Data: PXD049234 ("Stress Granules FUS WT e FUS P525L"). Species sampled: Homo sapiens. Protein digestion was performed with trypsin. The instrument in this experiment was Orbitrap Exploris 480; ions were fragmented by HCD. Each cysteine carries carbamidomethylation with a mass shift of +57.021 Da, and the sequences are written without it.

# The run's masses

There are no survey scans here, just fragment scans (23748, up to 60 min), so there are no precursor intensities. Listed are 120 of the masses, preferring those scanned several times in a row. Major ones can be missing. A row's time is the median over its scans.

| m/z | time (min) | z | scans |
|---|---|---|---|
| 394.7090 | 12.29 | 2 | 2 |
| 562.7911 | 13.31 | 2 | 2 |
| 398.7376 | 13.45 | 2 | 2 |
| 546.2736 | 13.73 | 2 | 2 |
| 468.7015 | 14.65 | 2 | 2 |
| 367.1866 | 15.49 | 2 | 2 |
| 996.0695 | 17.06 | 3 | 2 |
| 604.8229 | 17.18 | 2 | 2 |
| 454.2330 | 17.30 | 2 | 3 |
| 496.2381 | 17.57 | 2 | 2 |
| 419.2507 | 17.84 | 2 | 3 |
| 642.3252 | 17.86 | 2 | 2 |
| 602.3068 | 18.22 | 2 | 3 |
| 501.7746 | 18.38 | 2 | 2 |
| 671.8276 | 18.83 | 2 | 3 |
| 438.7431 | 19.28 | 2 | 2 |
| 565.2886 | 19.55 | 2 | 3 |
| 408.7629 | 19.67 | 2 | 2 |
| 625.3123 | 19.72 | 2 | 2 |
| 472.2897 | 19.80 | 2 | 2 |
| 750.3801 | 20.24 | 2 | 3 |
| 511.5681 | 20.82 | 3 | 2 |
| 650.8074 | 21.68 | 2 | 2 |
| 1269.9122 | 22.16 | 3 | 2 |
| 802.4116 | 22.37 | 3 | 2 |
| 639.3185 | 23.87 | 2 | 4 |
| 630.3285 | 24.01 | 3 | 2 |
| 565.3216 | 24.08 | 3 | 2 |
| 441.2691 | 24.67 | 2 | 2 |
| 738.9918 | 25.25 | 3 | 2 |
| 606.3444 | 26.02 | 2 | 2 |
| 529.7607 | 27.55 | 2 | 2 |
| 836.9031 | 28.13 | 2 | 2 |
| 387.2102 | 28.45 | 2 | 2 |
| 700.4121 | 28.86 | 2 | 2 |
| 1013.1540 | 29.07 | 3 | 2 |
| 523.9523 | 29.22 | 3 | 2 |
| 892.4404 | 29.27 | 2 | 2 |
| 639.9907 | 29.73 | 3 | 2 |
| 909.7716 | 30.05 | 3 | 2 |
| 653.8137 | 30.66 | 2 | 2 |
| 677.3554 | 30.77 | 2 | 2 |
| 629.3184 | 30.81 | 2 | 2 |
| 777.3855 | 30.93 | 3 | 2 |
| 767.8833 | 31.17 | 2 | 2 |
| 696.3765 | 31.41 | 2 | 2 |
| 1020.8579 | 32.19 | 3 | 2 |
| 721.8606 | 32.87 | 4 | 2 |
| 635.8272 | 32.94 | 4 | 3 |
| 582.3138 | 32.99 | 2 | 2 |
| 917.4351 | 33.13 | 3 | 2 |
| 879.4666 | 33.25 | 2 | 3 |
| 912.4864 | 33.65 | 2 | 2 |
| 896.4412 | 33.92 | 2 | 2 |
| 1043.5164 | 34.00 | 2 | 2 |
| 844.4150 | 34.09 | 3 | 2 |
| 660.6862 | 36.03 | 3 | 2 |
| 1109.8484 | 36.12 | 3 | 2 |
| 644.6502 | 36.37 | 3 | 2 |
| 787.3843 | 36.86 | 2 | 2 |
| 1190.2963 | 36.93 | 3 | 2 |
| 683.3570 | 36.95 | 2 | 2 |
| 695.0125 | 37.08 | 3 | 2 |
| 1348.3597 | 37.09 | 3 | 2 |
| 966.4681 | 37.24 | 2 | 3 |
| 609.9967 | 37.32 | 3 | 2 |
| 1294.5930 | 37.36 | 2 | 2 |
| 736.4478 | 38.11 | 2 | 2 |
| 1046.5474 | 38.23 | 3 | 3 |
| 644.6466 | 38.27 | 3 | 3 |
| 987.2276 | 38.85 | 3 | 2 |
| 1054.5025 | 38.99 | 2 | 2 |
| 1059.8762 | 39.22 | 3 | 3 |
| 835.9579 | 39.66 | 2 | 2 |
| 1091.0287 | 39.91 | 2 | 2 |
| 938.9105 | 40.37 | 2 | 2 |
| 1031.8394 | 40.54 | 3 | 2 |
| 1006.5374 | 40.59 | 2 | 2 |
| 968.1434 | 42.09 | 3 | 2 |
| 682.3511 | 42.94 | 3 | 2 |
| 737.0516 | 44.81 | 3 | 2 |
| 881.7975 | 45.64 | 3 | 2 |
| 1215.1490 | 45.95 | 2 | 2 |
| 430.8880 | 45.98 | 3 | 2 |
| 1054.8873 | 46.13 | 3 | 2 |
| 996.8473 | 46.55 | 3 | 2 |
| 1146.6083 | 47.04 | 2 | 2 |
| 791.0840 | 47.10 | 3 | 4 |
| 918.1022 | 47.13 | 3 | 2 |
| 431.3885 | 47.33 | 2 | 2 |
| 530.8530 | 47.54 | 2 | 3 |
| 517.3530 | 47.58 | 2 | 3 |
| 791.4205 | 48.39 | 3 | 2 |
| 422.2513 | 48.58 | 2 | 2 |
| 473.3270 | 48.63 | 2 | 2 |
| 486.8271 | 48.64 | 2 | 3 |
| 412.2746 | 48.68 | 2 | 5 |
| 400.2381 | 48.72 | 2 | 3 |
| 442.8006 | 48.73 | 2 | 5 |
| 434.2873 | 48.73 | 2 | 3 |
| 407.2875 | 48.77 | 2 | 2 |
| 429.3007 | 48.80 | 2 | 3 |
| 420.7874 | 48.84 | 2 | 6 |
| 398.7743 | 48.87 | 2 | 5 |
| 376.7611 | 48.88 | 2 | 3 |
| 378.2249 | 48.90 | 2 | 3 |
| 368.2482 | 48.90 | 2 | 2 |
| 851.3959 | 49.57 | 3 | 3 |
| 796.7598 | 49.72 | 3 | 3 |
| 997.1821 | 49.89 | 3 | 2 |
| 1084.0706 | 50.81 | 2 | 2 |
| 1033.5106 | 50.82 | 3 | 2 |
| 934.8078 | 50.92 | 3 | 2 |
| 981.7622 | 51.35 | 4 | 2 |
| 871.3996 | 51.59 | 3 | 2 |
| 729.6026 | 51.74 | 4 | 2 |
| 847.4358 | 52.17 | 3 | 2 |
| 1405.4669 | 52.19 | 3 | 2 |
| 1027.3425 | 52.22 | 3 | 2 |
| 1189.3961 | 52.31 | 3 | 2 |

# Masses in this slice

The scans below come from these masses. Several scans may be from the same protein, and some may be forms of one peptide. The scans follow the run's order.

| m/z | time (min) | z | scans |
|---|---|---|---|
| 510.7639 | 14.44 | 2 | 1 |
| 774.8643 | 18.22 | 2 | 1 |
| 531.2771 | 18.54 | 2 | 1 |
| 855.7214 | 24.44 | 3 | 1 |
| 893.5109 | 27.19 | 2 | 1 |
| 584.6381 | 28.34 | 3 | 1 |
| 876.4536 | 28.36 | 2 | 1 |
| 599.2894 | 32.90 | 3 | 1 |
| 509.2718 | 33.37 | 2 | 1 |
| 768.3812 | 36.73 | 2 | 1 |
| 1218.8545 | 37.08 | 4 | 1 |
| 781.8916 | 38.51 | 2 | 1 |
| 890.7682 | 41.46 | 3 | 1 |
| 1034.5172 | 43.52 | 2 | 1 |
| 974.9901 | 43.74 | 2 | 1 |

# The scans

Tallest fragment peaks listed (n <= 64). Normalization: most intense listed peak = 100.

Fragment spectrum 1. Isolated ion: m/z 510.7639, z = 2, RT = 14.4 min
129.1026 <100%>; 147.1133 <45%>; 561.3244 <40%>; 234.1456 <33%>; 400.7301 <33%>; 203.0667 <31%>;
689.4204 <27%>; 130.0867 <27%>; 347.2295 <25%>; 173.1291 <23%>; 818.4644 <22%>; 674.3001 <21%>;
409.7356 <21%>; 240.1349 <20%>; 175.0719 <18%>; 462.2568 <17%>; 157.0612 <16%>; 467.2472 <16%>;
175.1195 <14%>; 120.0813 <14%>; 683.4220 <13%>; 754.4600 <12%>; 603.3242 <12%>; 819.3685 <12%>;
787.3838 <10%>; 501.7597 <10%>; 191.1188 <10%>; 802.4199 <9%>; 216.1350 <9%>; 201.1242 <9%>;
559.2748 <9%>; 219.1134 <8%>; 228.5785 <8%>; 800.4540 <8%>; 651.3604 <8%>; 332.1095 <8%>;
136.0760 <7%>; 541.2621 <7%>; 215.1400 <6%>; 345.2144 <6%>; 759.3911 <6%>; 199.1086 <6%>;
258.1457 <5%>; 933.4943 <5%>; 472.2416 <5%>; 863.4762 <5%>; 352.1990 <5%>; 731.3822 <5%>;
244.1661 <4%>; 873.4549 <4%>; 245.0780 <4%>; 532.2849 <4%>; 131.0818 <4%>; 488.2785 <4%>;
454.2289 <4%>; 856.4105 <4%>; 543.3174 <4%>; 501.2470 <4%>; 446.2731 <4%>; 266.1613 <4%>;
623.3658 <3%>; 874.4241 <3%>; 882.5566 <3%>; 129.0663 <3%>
Peptide: SDEKVDLSK 0.99
Fragment ions:
147.1133	y1
234.1456	y2
347.2295	y3
462.2568	y4
561.3244	y5
689.4204	y6
345.2144	y6(2+)
818.4644	y7
409.7356	y7(2+)
933.4943	y8
467.2472	y8(2+)
203.0667	b2
332.1095	b3
559.2748	b5
674.3001	b6
787.3838	b7
874.4241	b8
129.1026	y1-H2O
130.0867	y1-NH3
216.1350	y2-H2O
543.3174	y5-H2O
800.4540	y7-H2O
400.7301	y7-H2O(2+)
541.2621	b5-H2O
856.4105	b8-H2O
175.0719	a2
759.3911	a7
501.7597	parent-H2O(2+)
173.1291	internal LS-CO
201.1242	internal LS
240.1349	internal EK-H2O
245.0780	internal DE
258.1457	internal EK
472.2416	internal DEKV

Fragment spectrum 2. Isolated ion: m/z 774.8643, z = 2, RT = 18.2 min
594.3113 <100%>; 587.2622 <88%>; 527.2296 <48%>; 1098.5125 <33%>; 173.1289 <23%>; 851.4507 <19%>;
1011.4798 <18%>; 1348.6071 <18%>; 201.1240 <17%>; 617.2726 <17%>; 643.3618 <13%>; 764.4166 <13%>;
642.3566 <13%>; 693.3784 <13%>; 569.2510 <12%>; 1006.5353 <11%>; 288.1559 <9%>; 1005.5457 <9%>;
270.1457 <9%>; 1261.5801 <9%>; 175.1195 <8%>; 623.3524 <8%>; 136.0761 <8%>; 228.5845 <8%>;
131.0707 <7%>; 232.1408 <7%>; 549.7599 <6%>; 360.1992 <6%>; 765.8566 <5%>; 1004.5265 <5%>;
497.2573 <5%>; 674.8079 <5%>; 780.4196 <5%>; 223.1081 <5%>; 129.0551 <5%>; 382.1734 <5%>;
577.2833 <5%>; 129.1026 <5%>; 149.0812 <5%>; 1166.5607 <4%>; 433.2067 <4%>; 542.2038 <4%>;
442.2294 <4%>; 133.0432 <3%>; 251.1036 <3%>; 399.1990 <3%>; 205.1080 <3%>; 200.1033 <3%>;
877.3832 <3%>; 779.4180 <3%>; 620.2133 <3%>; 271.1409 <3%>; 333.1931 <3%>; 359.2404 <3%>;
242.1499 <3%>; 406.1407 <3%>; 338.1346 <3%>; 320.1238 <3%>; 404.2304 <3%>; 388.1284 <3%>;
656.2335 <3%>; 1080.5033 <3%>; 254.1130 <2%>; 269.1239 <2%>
Peptide: SISYSCSAVPHQGR 0.99
Fragment ions:
175.1195	y1
232.1408	y2
360.1992	y3
497.2573	y4
594.3113	y5
693.3784	y6
764.4166	y7
851.4507	y8
1011.4798	y9
1098.5125	y10
549.7599	y10(2+)
1261.5801	y11
1348.6071	y12
674.8079	y12(2+)
201.1240	b2
288.1559	b3
577.2833	y5-NH3
1080.5033	y10-H2O
270.1457	b3-H2O
433.2067	b4-H2O
173.1289	a2
765.8566	parent-H2O(2+)
223.1081	internal SY-CO
251.1036	internal SY
320.1238	internal SYS-H2O
338.1346	internal SYS
406.1407	internal SCSA
133.0432	Imm-C(cam)
136.0761	Imm-Y

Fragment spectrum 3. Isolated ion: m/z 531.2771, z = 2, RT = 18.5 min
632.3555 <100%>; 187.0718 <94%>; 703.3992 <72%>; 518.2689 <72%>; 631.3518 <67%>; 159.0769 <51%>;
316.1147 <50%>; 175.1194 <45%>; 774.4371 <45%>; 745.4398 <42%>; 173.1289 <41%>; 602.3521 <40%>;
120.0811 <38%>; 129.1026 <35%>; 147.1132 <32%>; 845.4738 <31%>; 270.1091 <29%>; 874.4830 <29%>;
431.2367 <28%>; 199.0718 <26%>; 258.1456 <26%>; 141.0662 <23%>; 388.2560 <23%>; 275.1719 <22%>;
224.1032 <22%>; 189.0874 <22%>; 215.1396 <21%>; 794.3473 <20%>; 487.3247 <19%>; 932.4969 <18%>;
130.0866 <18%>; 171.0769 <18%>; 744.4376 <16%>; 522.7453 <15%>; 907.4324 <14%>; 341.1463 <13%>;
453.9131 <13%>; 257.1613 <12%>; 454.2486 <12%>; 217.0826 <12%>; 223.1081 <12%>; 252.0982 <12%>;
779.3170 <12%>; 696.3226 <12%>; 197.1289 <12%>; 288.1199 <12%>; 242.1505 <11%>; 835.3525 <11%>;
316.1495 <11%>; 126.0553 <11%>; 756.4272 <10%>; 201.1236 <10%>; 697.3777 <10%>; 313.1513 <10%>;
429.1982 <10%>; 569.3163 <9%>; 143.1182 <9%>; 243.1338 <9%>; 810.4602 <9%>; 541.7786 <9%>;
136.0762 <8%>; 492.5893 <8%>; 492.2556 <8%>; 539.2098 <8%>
Peptide: ESAATDVLQK 0.99
Fragment ions:
147.1132	y1
275.1719	y2
388.2560	y3
487.3247	y4
602.3521	y5
703.3992	y6
774.4371	y7
845.4738	y8
217.0826	b2
288.1199	b3
129.1026	y1-H2O
130.0866	y1-NH3
257.1613	y2-H2O
258.1456	y2-NH3
756.4272	y7-H2O
199.0718	b2-H2O
270.1091	b3-H2O
341.1463	b4-H2O
189.0874	a2
316.1495	internal TDV
Probable second peptide in the scan: GEEILSGAQR, charge 2, m/z 530.28; its peaks: y1 175.1194, b2 187.0718, b3 316.1147, b4 429.1982, y4 431.2367, y5 518.2689, y6 631.3518, y7 744.4376

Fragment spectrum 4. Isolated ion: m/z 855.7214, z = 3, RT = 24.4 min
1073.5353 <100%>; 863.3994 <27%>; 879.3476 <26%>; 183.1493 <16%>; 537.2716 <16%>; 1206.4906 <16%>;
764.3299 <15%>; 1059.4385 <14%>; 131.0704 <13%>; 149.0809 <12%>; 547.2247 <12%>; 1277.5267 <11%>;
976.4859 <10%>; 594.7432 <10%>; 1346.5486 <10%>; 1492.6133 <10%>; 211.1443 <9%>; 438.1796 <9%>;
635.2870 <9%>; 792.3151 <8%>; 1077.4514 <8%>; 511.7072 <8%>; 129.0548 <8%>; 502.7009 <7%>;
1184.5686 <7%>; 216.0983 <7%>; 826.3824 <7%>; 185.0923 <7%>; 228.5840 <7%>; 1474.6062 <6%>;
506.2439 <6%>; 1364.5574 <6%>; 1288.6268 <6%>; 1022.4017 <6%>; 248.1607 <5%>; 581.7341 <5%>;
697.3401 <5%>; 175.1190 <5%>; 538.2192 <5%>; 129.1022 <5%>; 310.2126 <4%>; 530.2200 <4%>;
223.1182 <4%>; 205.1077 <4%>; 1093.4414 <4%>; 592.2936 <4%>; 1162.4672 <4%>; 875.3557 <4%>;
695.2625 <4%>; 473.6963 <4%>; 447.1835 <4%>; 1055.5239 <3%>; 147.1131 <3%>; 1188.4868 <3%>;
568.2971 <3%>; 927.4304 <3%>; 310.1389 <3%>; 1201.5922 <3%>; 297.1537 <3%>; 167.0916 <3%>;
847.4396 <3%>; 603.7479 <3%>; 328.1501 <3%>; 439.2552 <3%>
Peptide: [Acetyl]-AAPEEHDSPTEASQPIVEEEETK 0.99
Fragment ions:
147.1131	y1
248.1607	y2
506.2439	y4
635.2870	y5
764.3299	y6
863.3994	y7
976.4859	y8
1073.5353	y9
537.2716	y9(2+)
1201.5922	y10
1288.6268	y11
185.0923	b2
792.3151	b7
879.3476	b8
1077.4514	b10
1206.4906	b11
603.7479	b11(2+)
1277.5267	b12
1364.5574	b13
1492.6133	b14
129.1022	y1-H2O
1055.5239	y9-H2O
1184.5686	y10-NH3
592.2936	y10-H2O(2+)
1059.4385	b10-H2O
530.2200	b10-H2O(2+)
1188.4868	b11-H2O
594.7432	b11-H2O(2+)
1346.5486	b13-H2O
1474.6062	b14-H2O
183.1493	internal PI-CO
211.1443	internal PI
216.0983	internal SQ
310.1389	internal PTE-H2O
310.2126	internal PIV
328.1501	internal PTE
439.2552	internal PIVE
568.2971	internal PIVEE
695.2625	internal PEEHDS
697.3401	internal PIVEEE

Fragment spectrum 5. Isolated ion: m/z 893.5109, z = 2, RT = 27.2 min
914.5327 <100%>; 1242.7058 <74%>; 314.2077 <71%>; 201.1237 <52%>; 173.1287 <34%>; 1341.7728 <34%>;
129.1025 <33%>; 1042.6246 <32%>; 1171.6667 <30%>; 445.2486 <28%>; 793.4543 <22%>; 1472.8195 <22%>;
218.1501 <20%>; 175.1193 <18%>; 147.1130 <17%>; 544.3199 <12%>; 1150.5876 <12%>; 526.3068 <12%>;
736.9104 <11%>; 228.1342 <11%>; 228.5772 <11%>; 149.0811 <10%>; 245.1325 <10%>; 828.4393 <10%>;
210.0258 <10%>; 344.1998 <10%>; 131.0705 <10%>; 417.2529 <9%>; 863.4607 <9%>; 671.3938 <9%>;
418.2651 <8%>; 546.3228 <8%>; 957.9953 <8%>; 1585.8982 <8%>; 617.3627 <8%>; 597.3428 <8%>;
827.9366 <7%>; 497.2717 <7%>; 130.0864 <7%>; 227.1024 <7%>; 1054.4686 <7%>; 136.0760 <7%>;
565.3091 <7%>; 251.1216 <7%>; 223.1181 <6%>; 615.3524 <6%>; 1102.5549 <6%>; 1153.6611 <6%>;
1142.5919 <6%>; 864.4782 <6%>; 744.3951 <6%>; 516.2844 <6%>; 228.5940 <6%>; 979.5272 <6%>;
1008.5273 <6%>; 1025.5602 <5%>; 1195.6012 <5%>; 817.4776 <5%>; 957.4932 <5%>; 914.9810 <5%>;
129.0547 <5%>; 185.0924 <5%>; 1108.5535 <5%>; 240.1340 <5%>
Peptide: TVLMVAEKPSLAQSIAK 0.99
Fragment ions:
147.1130	y1
218.1501	y2
418.2651	y4
546.3228	y5
617.3627	y6
817.4776	y8
914.5327	y9
1042.6246	y10
1171.6667	y11
1242.7058	y12
1341.7728	y13
671.3938	y13(2+)
1472.8195	y14
736.9104	y14(2+)
1585.8982	y15
793.4543	y15(2+)
201.1237	b2
314.2077	b3
445.2486	b4
544.3199	b5
615.3524	b6
744.3951	b7
129.1025	y1-H2O
130.0864	y1-NH3
1153.6611	y11-H2O
526.3068	b5-H2O
597.3428	b6-H2O
173.1287	a2
417.2529	a4
185.0924	internal PS
245.1325	internal LM
344.1998	internal VLM
497.2717	internal PSLAQ

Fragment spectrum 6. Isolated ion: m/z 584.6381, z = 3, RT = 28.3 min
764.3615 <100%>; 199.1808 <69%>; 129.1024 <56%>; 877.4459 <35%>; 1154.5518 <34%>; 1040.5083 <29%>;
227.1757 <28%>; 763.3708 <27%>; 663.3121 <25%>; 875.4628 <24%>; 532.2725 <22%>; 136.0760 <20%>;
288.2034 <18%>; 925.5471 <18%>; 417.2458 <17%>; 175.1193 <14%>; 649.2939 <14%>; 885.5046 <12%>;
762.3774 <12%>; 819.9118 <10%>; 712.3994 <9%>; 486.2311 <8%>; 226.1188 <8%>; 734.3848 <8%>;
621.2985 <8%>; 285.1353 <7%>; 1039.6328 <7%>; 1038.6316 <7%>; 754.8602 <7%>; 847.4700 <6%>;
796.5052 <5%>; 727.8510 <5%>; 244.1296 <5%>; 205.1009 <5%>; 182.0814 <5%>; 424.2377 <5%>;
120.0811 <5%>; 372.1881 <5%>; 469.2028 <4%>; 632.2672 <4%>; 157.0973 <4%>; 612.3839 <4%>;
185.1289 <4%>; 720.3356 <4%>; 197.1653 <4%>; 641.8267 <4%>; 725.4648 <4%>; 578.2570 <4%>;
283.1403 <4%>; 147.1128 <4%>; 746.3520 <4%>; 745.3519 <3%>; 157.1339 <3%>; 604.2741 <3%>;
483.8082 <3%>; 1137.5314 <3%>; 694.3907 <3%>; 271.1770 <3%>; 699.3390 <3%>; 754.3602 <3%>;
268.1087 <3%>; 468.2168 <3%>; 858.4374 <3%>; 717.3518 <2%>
Peptide: ILAGDKNYITMDELR 0.99
Fragment ions:
175.1193	y1
288.2034	y2
417.2458	y3
532.2725	y4
663.3121	y5
764.3615	y6
877.4459	y7
1040.5083	y8
1154.5518	y9
641.8267	y10(2+)
699.3390	y11(2+)
727.8510	y12(2+)
763.3708	y13(2+)
819.9118	y14(2+)
227.1757	b2
712.3994	b7
875.4628	b8
271.1770	y2-NH3
746.3520	y6-H2O
1137.5314	y9-NH3
754.3602	y13-H2O(2+)
754.8602	y13-NH3(2+)
694.3907	b7-H2O
858.4374	b8-NH3
199.1808	a2
847.4700	a8
157.1339	internal LA-CO
185.1289	internal LA
244.1296	internal DK
372.1881	internal AGDK
136.0760	Imm-Y
Probable second peptide in the scan: KIEALLNLPR, charge 2, m/z 583.87; its peaks: y5 612.3839, y6 725.4648, y7 796.5052, y8 925.5471, y9 1038.6316

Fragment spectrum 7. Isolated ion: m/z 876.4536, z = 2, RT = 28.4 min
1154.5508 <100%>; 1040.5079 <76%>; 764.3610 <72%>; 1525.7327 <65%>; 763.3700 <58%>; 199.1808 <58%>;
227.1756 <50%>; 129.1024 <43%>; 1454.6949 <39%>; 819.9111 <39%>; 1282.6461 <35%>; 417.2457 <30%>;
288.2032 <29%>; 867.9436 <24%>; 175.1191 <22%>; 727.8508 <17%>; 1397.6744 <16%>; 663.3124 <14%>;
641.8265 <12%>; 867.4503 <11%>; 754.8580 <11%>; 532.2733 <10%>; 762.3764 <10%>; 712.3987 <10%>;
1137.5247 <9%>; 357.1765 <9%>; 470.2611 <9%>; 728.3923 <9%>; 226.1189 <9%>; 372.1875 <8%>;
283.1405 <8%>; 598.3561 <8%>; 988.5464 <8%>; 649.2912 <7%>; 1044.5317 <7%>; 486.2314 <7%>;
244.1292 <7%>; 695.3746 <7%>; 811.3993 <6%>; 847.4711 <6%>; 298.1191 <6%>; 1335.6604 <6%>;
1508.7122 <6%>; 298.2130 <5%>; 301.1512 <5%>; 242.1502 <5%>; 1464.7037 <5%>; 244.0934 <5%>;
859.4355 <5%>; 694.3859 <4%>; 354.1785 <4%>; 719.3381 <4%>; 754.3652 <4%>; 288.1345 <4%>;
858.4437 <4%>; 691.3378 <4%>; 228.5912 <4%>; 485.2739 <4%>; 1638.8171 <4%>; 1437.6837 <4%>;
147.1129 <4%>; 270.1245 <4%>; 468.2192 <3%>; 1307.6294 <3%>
The same neutral mass as scan 6, at another charge and at about the same time. Shared peaks include scan 6's y5, y6, y8, y9, y10(2+), y12(2+), y13(2+) and y14(2+).
Peptide: ILAGDKNYITMDELR 0.99
Fragment ions:
175.1191	y1
288.2032	y2
417.2457	y3
532.2733	y4
663.3124	y5
764.3610	y6
1040.5079	y8
1154.5508	y9
1282.6461	y10
641.8265	y10(2+)
1397.6744	y11
1454.6949	y12
727.8508	y12(2+)
1525.7327	y13
763.3700	y13(2+)
1638.8171	y14
819.9111	y14(2+)
227.1756	b2
298.2130	b3
470.2611	b5
598.3561	b6
712.3987	b7
988.5464	b9
1335.6604	b12
1464.7037	b13
859.4355	y7-H2O
1137.5247	y9-NH3
719.3381	y12-NH3(2+)
1508.7122	y13-NH3
754.3652	y13-H2O(2+)
754.8580	y13-NH3(2+)
811.3993	y14-NH3(2+)
694.3859	b7-H2O
695.3746	b7-NH3
858.4437	b8-NH3
199.1808	a2
867.4503	parent-H2O(2+)
867.9436	parent-NH3(2+)
242.1502	internal LAG
244.0934	internal AGD
244.1292	internal DK
301.1512	internal GDK
357.1765	internal LAGD
372.1875	internal AGDK

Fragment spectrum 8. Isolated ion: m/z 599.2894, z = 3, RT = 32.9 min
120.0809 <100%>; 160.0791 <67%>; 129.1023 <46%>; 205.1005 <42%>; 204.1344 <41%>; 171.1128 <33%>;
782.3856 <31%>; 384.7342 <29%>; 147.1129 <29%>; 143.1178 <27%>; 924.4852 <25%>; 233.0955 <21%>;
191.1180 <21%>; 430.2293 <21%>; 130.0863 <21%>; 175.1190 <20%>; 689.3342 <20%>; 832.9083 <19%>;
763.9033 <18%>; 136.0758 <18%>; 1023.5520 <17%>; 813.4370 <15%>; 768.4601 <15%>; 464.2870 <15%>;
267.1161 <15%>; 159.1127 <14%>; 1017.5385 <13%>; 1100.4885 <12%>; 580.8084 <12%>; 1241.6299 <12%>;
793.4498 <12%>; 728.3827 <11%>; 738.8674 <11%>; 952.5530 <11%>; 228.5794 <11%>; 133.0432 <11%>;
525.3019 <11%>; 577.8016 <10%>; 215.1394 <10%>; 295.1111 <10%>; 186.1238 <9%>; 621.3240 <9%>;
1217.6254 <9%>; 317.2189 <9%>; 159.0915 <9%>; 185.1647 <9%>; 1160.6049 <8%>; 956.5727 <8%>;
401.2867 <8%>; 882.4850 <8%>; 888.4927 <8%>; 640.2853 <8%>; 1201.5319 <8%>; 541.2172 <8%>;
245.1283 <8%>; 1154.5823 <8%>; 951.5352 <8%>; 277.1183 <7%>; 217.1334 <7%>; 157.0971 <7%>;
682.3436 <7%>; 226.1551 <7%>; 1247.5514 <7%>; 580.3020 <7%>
Peptide: MTSVCGHVMTLDFLGK 0.99
Fragment ions:
147.1129	y1
204.1344	y2
317.2189	y3
159.1127	y3(2+)
464.2870	y4
793.4498	y7
924.4852	y8
1023.5520	y9
1160.6049	y10
580.8084	y10(2+)
1217.6254	y11
689.3342	y12(2+)
738.8674	y13(2+)
782.3856	y14(2+)
832.9083	y15(2+)
233.0955	b2
129.1023	y1-H2O
130.0863	y1-NH3
186.1238	y2-H2O
205.1005	a2
143.1178	internal LG-CO
171.1128	internal LG
215.1394	internal TL
120.0809	Imm-F
133.0432	Imm-C(cam)

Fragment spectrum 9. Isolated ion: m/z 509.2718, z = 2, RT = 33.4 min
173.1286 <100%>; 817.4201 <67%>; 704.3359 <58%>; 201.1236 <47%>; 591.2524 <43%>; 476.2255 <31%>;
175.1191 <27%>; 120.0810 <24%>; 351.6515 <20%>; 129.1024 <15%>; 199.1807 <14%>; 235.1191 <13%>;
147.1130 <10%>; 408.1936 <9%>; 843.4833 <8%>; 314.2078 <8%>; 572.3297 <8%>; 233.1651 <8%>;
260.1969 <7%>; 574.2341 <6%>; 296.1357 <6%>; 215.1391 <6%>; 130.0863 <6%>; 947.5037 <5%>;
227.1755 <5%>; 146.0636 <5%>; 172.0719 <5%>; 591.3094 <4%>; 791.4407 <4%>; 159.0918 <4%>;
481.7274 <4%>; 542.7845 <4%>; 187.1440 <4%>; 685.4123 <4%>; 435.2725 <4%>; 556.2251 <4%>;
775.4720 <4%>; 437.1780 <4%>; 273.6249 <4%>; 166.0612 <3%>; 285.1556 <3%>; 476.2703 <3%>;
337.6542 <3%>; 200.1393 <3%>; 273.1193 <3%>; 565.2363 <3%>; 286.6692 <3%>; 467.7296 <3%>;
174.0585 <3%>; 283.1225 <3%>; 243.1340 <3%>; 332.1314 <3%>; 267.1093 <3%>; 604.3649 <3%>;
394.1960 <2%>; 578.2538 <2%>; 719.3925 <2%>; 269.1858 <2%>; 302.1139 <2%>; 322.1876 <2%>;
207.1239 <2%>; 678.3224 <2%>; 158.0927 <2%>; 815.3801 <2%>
Peptide: SLLLDWDR 0.99
Fragment ions:
175.1191	y1
476.2255	y3
591.2524	y4
704.3359	y5
817.4201	y6
201.1236	b2
314.2078	b3
158.0927	y1-NH3
273.1193	y2-NH3
173.1286	a2
199.1807	internal LL-CO
227.1755	internal LL
302.1139	internal DW
159.0918	Imm-W
Probable second peptide in the scan: HPDSHQLFIGNLPHEVDKSELK, charge 5, m/z 508.86; its peaks: y1 147.1130, b2 235.1191, y2 260.1969, b4 437.1780, y4 476.2703, b5 574.2341, y5 604.3649, y6 719.3925, b7 815.3801, y8 947.5037

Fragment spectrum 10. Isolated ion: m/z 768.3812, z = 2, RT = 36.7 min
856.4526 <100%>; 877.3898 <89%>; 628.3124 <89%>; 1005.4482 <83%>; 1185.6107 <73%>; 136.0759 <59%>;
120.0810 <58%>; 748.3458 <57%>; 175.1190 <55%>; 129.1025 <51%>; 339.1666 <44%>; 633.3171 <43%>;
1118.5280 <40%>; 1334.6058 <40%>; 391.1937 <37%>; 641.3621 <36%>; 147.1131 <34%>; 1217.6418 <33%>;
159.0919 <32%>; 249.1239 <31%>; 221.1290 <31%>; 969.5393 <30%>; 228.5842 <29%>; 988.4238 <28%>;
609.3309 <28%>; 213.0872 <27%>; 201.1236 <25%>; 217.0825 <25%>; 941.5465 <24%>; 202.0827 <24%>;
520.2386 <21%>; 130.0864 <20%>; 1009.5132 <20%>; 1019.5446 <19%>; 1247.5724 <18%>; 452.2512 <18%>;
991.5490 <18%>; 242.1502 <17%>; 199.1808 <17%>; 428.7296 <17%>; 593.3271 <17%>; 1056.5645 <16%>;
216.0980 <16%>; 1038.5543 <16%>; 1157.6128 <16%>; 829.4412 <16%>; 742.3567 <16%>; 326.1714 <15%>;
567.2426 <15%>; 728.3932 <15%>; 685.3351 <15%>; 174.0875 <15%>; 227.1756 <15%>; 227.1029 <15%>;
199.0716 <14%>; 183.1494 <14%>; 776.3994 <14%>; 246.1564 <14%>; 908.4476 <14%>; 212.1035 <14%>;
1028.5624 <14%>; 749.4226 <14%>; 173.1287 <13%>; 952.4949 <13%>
Peptide: NSPDLGPIGGPPNGML 0.90
Fragment ions:
628.3124	y6
685.3351	y7
742.3567	y8
952.4949	y10
1009.5132	y11
202.0827	b2
908.4476	b10
567.2426	b6-NH3
776.3994	b8-H2O
174.0875	a2

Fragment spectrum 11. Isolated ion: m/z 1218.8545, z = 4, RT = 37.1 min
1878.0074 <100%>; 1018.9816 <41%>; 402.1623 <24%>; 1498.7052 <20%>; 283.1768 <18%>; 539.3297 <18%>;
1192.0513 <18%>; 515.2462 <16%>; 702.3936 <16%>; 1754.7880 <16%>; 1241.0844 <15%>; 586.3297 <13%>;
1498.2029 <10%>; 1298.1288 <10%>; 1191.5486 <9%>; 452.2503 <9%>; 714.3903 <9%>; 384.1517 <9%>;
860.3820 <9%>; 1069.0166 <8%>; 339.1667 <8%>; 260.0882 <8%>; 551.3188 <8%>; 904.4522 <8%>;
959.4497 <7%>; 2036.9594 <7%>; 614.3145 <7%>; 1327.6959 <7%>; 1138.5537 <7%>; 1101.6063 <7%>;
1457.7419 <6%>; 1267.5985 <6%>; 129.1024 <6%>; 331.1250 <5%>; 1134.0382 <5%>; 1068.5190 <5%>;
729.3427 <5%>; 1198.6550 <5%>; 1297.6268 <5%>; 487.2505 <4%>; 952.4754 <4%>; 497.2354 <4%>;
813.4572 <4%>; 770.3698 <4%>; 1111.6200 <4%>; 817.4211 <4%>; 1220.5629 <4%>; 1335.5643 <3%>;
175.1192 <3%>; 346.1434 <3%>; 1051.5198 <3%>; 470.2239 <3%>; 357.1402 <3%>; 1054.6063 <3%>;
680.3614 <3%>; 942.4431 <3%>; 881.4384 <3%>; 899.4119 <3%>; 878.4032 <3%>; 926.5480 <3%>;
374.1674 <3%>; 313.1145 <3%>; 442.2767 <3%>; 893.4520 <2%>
Peptide: no peptide assigned

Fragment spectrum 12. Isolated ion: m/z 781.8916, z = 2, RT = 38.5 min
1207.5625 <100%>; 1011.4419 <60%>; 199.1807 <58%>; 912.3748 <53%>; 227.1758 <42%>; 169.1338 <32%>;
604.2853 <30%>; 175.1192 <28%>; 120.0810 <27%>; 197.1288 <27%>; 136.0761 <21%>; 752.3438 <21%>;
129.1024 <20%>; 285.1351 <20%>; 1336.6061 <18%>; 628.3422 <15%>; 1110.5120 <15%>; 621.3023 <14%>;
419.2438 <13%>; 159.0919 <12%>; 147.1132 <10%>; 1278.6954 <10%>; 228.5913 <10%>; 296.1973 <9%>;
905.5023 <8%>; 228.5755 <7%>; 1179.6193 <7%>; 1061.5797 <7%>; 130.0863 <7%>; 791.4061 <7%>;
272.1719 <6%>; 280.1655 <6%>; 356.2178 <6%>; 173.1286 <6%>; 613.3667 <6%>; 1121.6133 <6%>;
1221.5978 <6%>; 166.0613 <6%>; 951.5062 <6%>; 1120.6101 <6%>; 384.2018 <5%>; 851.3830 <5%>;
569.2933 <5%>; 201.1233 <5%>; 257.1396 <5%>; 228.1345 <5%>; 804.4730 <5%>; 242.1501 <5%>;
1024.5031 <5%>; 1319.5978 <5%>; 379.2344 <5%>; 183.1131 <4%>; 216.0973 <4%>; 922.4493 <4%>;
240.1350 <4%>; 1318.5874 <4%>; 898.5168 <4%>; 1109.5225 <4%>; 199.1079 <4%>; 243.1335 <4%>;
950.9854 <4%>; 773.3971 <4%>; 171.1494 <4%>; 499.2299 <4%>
Peptide: LLEPVVCMSDMLR 0.99
Fragment ions:
175.1192	y1
419.2438	y3
621.3023	y5
752.3438	y6
912.3748	y7
1011.4419	y8
1110.5120	y9
1207.5625	y10
604.2853	y10(2+)
1336.6061	y11
227.1758	b2
356.2178	b3
1318.5874	y11-H2O
199.1807	a2
169.1338	internal PV-CO
197.1288	internal PV
243.1335	internal LE
296.1973	internal PVV
1319.5978	y11-H2O 13C

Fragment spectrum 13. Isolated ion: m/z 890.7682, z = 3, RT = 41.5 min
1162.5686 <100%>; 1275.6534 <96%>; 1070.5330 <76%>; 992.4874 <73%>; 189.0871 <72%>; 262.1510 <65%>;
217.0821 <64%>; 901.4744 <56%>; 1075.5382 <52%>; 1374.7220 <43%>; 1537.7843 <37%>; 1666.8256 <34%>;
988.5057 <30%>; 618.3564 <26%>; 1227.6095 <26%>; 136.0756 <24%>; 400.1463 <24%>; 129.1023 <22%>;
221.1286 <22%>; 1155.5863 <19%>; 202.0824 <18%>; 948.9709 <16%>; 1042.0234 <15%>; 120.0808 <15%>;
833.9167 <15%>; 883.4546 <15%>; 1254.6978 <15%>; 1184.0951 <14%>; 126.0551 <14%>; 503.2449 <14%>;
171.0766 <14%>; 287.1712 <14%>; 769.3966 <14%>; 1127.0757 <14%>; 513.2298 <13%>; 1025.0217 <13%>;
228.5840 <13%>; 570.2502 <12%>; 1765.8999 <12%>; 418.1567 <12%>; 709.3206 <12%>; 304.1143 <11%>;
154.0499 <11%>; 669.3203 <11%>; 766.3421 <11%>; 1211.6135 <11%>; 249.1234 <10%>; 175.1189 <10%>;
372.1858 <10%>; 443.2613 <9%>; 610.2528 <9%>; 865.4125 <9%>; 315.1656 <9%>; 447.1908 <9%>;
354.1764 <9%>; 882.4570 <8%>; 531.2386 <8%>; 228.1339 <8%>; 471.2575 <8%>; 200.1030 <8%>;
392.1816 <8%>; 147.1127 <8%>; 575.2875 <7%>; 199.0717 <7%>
Peptide: SESGGLGVSMVEYVLSSSPADKLDSR 0.99
Fragment ions:
175.1189	y1
262.1510	y2
618.3564	y5
901.4744	y8
988.5057	y9
1075.5382	y10
1162.5686	y11
1275.6534	y12
1374.7220	y13
1537.7843	y14
769.3966	y14(2+)
1666.8256	y15
833.9167	y15(2+)
1765.8999	y16
883.4546	y16(2+)
948.9709	y17(2+)
992.4874	y18(2+)
1042.0234	y19(2+)
1070.5330	y20(2+)
1127.0757	y21(2+)
1155.5863	y22(2+)
1184.0951	y23(2+)
1227.6095	y24(2+)
217.0821	b2
304.1143	b3
418.1567	b5
531.2386	b6
199.0717	b2-H2O
400.1463	b5-H2O
513.2298	b6-H2O
570.2502	b7-H2O
669.3203	b8-H2O
189.0871	a2
503.2449	a6
202.0824	internal SGG
228.1339	internal GGL
315.1656	internal ADK
392.1816	internal VEY
447.1908	internal SMVE
136.0756	Imm-Y

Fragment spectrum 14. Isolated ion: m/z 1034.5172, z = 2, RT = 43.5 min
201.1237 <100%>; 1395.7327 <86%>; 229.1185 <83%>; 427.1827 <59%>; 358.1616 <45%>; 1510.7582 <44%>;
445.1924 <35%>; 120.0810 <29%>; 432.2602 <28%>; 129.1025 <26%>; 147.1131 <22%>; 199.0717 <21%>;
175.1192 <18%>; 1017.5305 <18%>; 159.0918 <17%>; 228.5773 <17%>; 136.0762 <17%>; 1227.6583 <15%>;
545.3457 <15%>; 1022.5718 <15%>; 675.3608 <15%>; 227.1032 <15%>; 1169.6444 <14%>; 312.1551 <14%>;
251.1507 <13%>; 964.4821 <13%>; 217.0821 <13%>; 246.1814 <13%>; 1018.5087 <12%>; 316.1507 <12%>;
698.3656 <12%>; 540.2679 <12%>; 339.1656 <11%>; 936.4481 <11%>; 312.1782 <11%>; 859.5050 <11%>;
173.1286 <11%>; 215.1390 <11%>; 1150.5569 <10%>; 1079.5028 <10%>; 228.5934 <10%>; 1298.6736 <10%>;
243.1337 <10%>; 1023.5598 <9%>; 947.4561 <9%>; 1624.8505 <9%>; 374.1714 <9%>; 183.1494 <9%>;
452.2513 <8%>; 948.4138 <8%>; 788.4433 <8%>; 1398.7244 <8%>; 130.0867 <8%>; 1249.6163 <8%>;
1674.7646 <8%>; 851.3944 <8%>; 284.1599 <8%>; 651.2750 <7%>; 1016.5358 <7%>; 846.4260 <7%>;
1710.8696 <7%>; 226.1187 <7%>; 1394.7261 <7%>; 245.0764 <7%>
Peptide: DLESIDPEFYNSLIWVK 0.99
Fragment ions:
147.1131	y1
246.1814	y2
432.2602	y3
545.3457	y4
859.5050	y7
1022.5718	y8
1169.6444	y9
1298.6736	y10
1395.7327	y11
698.3656	y11(2+)
1510.7582	y12
1710.8696	y14
229.1185	b2
358.1616	b3
445.1924	b4
129.1025	y1-H2O
130.0867	y1-NH3
427.1827	b4-H2O
540.2679	b5-H2O
201.1237	a2
199.0717	internal ES-H2O
215.1390	internal LE-CO
217.0821	internal ES
227.1032	internal PE
243.1337	internal LE
316.1507	internal SID
374.1714	internal PEF
651.2750	internal PEFYN
120.0810	Imm-F
136.0762	Imm-Y
159.0918	Imm-W

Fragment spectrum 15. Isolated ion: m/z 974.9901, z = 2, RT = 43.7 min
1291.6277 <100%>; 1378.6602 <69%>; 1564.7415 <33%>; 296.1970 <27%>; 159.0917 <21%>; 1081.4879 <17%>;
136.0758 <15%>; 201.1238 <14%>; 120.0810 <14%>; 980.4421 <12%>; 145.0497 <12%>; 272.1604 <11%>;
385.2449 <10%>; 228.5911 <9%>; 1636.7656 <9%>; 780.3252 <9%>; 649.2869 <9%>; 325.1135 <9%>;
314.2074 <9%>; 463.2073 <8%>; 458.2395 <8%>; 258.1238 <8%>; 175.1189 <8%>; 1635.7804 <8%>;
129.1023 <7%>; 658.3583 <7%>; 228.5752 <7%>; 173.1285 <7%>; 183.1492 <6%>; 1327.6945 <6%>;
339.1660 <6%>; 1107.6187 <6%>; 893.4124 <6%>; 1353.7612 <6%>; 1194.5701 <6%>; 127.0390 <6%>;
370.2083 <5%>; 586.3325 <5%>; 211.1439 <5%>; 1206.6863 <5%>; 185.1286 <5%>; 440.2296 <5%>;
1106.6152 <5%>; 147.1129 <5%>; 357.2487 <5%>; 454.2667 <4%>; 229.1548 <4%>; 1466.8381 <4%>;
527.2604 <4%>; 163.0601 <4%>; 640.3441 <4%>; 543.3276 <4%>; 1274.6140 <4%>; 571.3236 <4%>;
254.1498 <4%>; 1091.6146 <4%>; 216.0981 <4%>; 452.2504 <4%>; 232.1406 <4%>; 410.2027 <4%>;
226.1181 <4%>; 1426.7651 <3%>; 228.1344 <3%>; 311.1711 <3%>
Peptide: ISLAWSPITSLMWACGR 0.99
Fragment ions:
175.1189	y1
232.1406	y2
463.2073	y4
649.2869	y5
780.3252	y6
893.4124	y7
980.4421	y8
1081.4879	y9
1194.5701	y10
1291.6277	y11
1378.6602	y12
1564.7415	y13
1635.7804	y14
201.1238	b2
314.2074	b3
385.2449	b4
571.3236	b5
658.3583	b6
296.1970	b3-H2O
640.3441	b6-H2O
173.1285	a2
357.2487	a4
543.3276	a5
183.1492	internal PI-CO
185.1286	internal LA
211.1439	internal PI
254.1498	internal SLA-H2O
258.1238	internal AW
272.1604	internal SLA
458.2395	internal SLAW
159.0917	Imm-W

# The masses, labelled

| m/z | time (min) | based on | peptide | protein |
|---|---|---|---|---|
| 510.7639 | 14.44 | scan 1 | SDEKVDLSK | MIOS |
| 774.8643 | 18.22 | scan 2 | SISYSCSAVPHQGR | MIOS |
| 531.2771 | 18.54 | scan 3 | ESAATDVLQK | DNAJC11 |
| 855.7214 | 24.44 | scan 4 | [Acetyl]-AAPEEHDSPTEASQPIVEEEETK | DDX47 |
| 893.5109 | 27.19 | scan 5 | TVLMVAEKPSLAQSIAK | TOP3B |
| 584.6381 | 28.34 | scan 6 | ILAGDKNYITMDELR | ACTN1 |
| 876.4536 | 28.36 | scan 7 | ILAGDKNYITMDELR | ACTN1 |
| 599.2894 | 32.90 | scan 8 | MTSVCGHVMTLDFLGK | TOP3B |
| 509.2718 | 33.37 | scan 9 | SLLLDWDR | TOP3B |
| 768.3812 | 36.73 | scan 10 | NSPDLGPIGGPPNGML | PUM2 |
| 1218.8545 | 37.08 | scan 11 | unassigned | - |
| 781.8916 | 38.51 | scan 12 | LLEPVVCMSDMLR | VPS4A |
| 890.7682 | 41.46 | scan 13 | SESGGLGVSMVEYVLSSSPADKLDSR | PUM2 |
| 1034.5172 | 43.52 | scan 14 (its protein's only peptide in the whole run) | DLESIDPEFYNSLIWVK | ITCH (rests on one peptide) |
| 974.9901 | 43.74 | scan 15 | ISLAWSPITSLMWACGR | MIOS |

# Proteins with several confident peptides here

- Scans 1, 2 and 15: 3 peptides of GATOR2 complex protein MIOS (MIOS, Q9NXC5). These scans cover residues 356-372, 743-756 and 805-813 of its 875 residues.
- Scans 5, 8 and 9: 3 peptides of DNA topoisomerase 3-beta-1 (TOP3B, O95985). These scans cover residues 3-19, 54-69 and 254-261 of its 862 residues.
- Scans 10 and 13: 2 peptides of Pumilio homolog 2 (PUM2, Q8TB72). These scans cover residues 85-110 and 1051-1066 of its 1066 residues.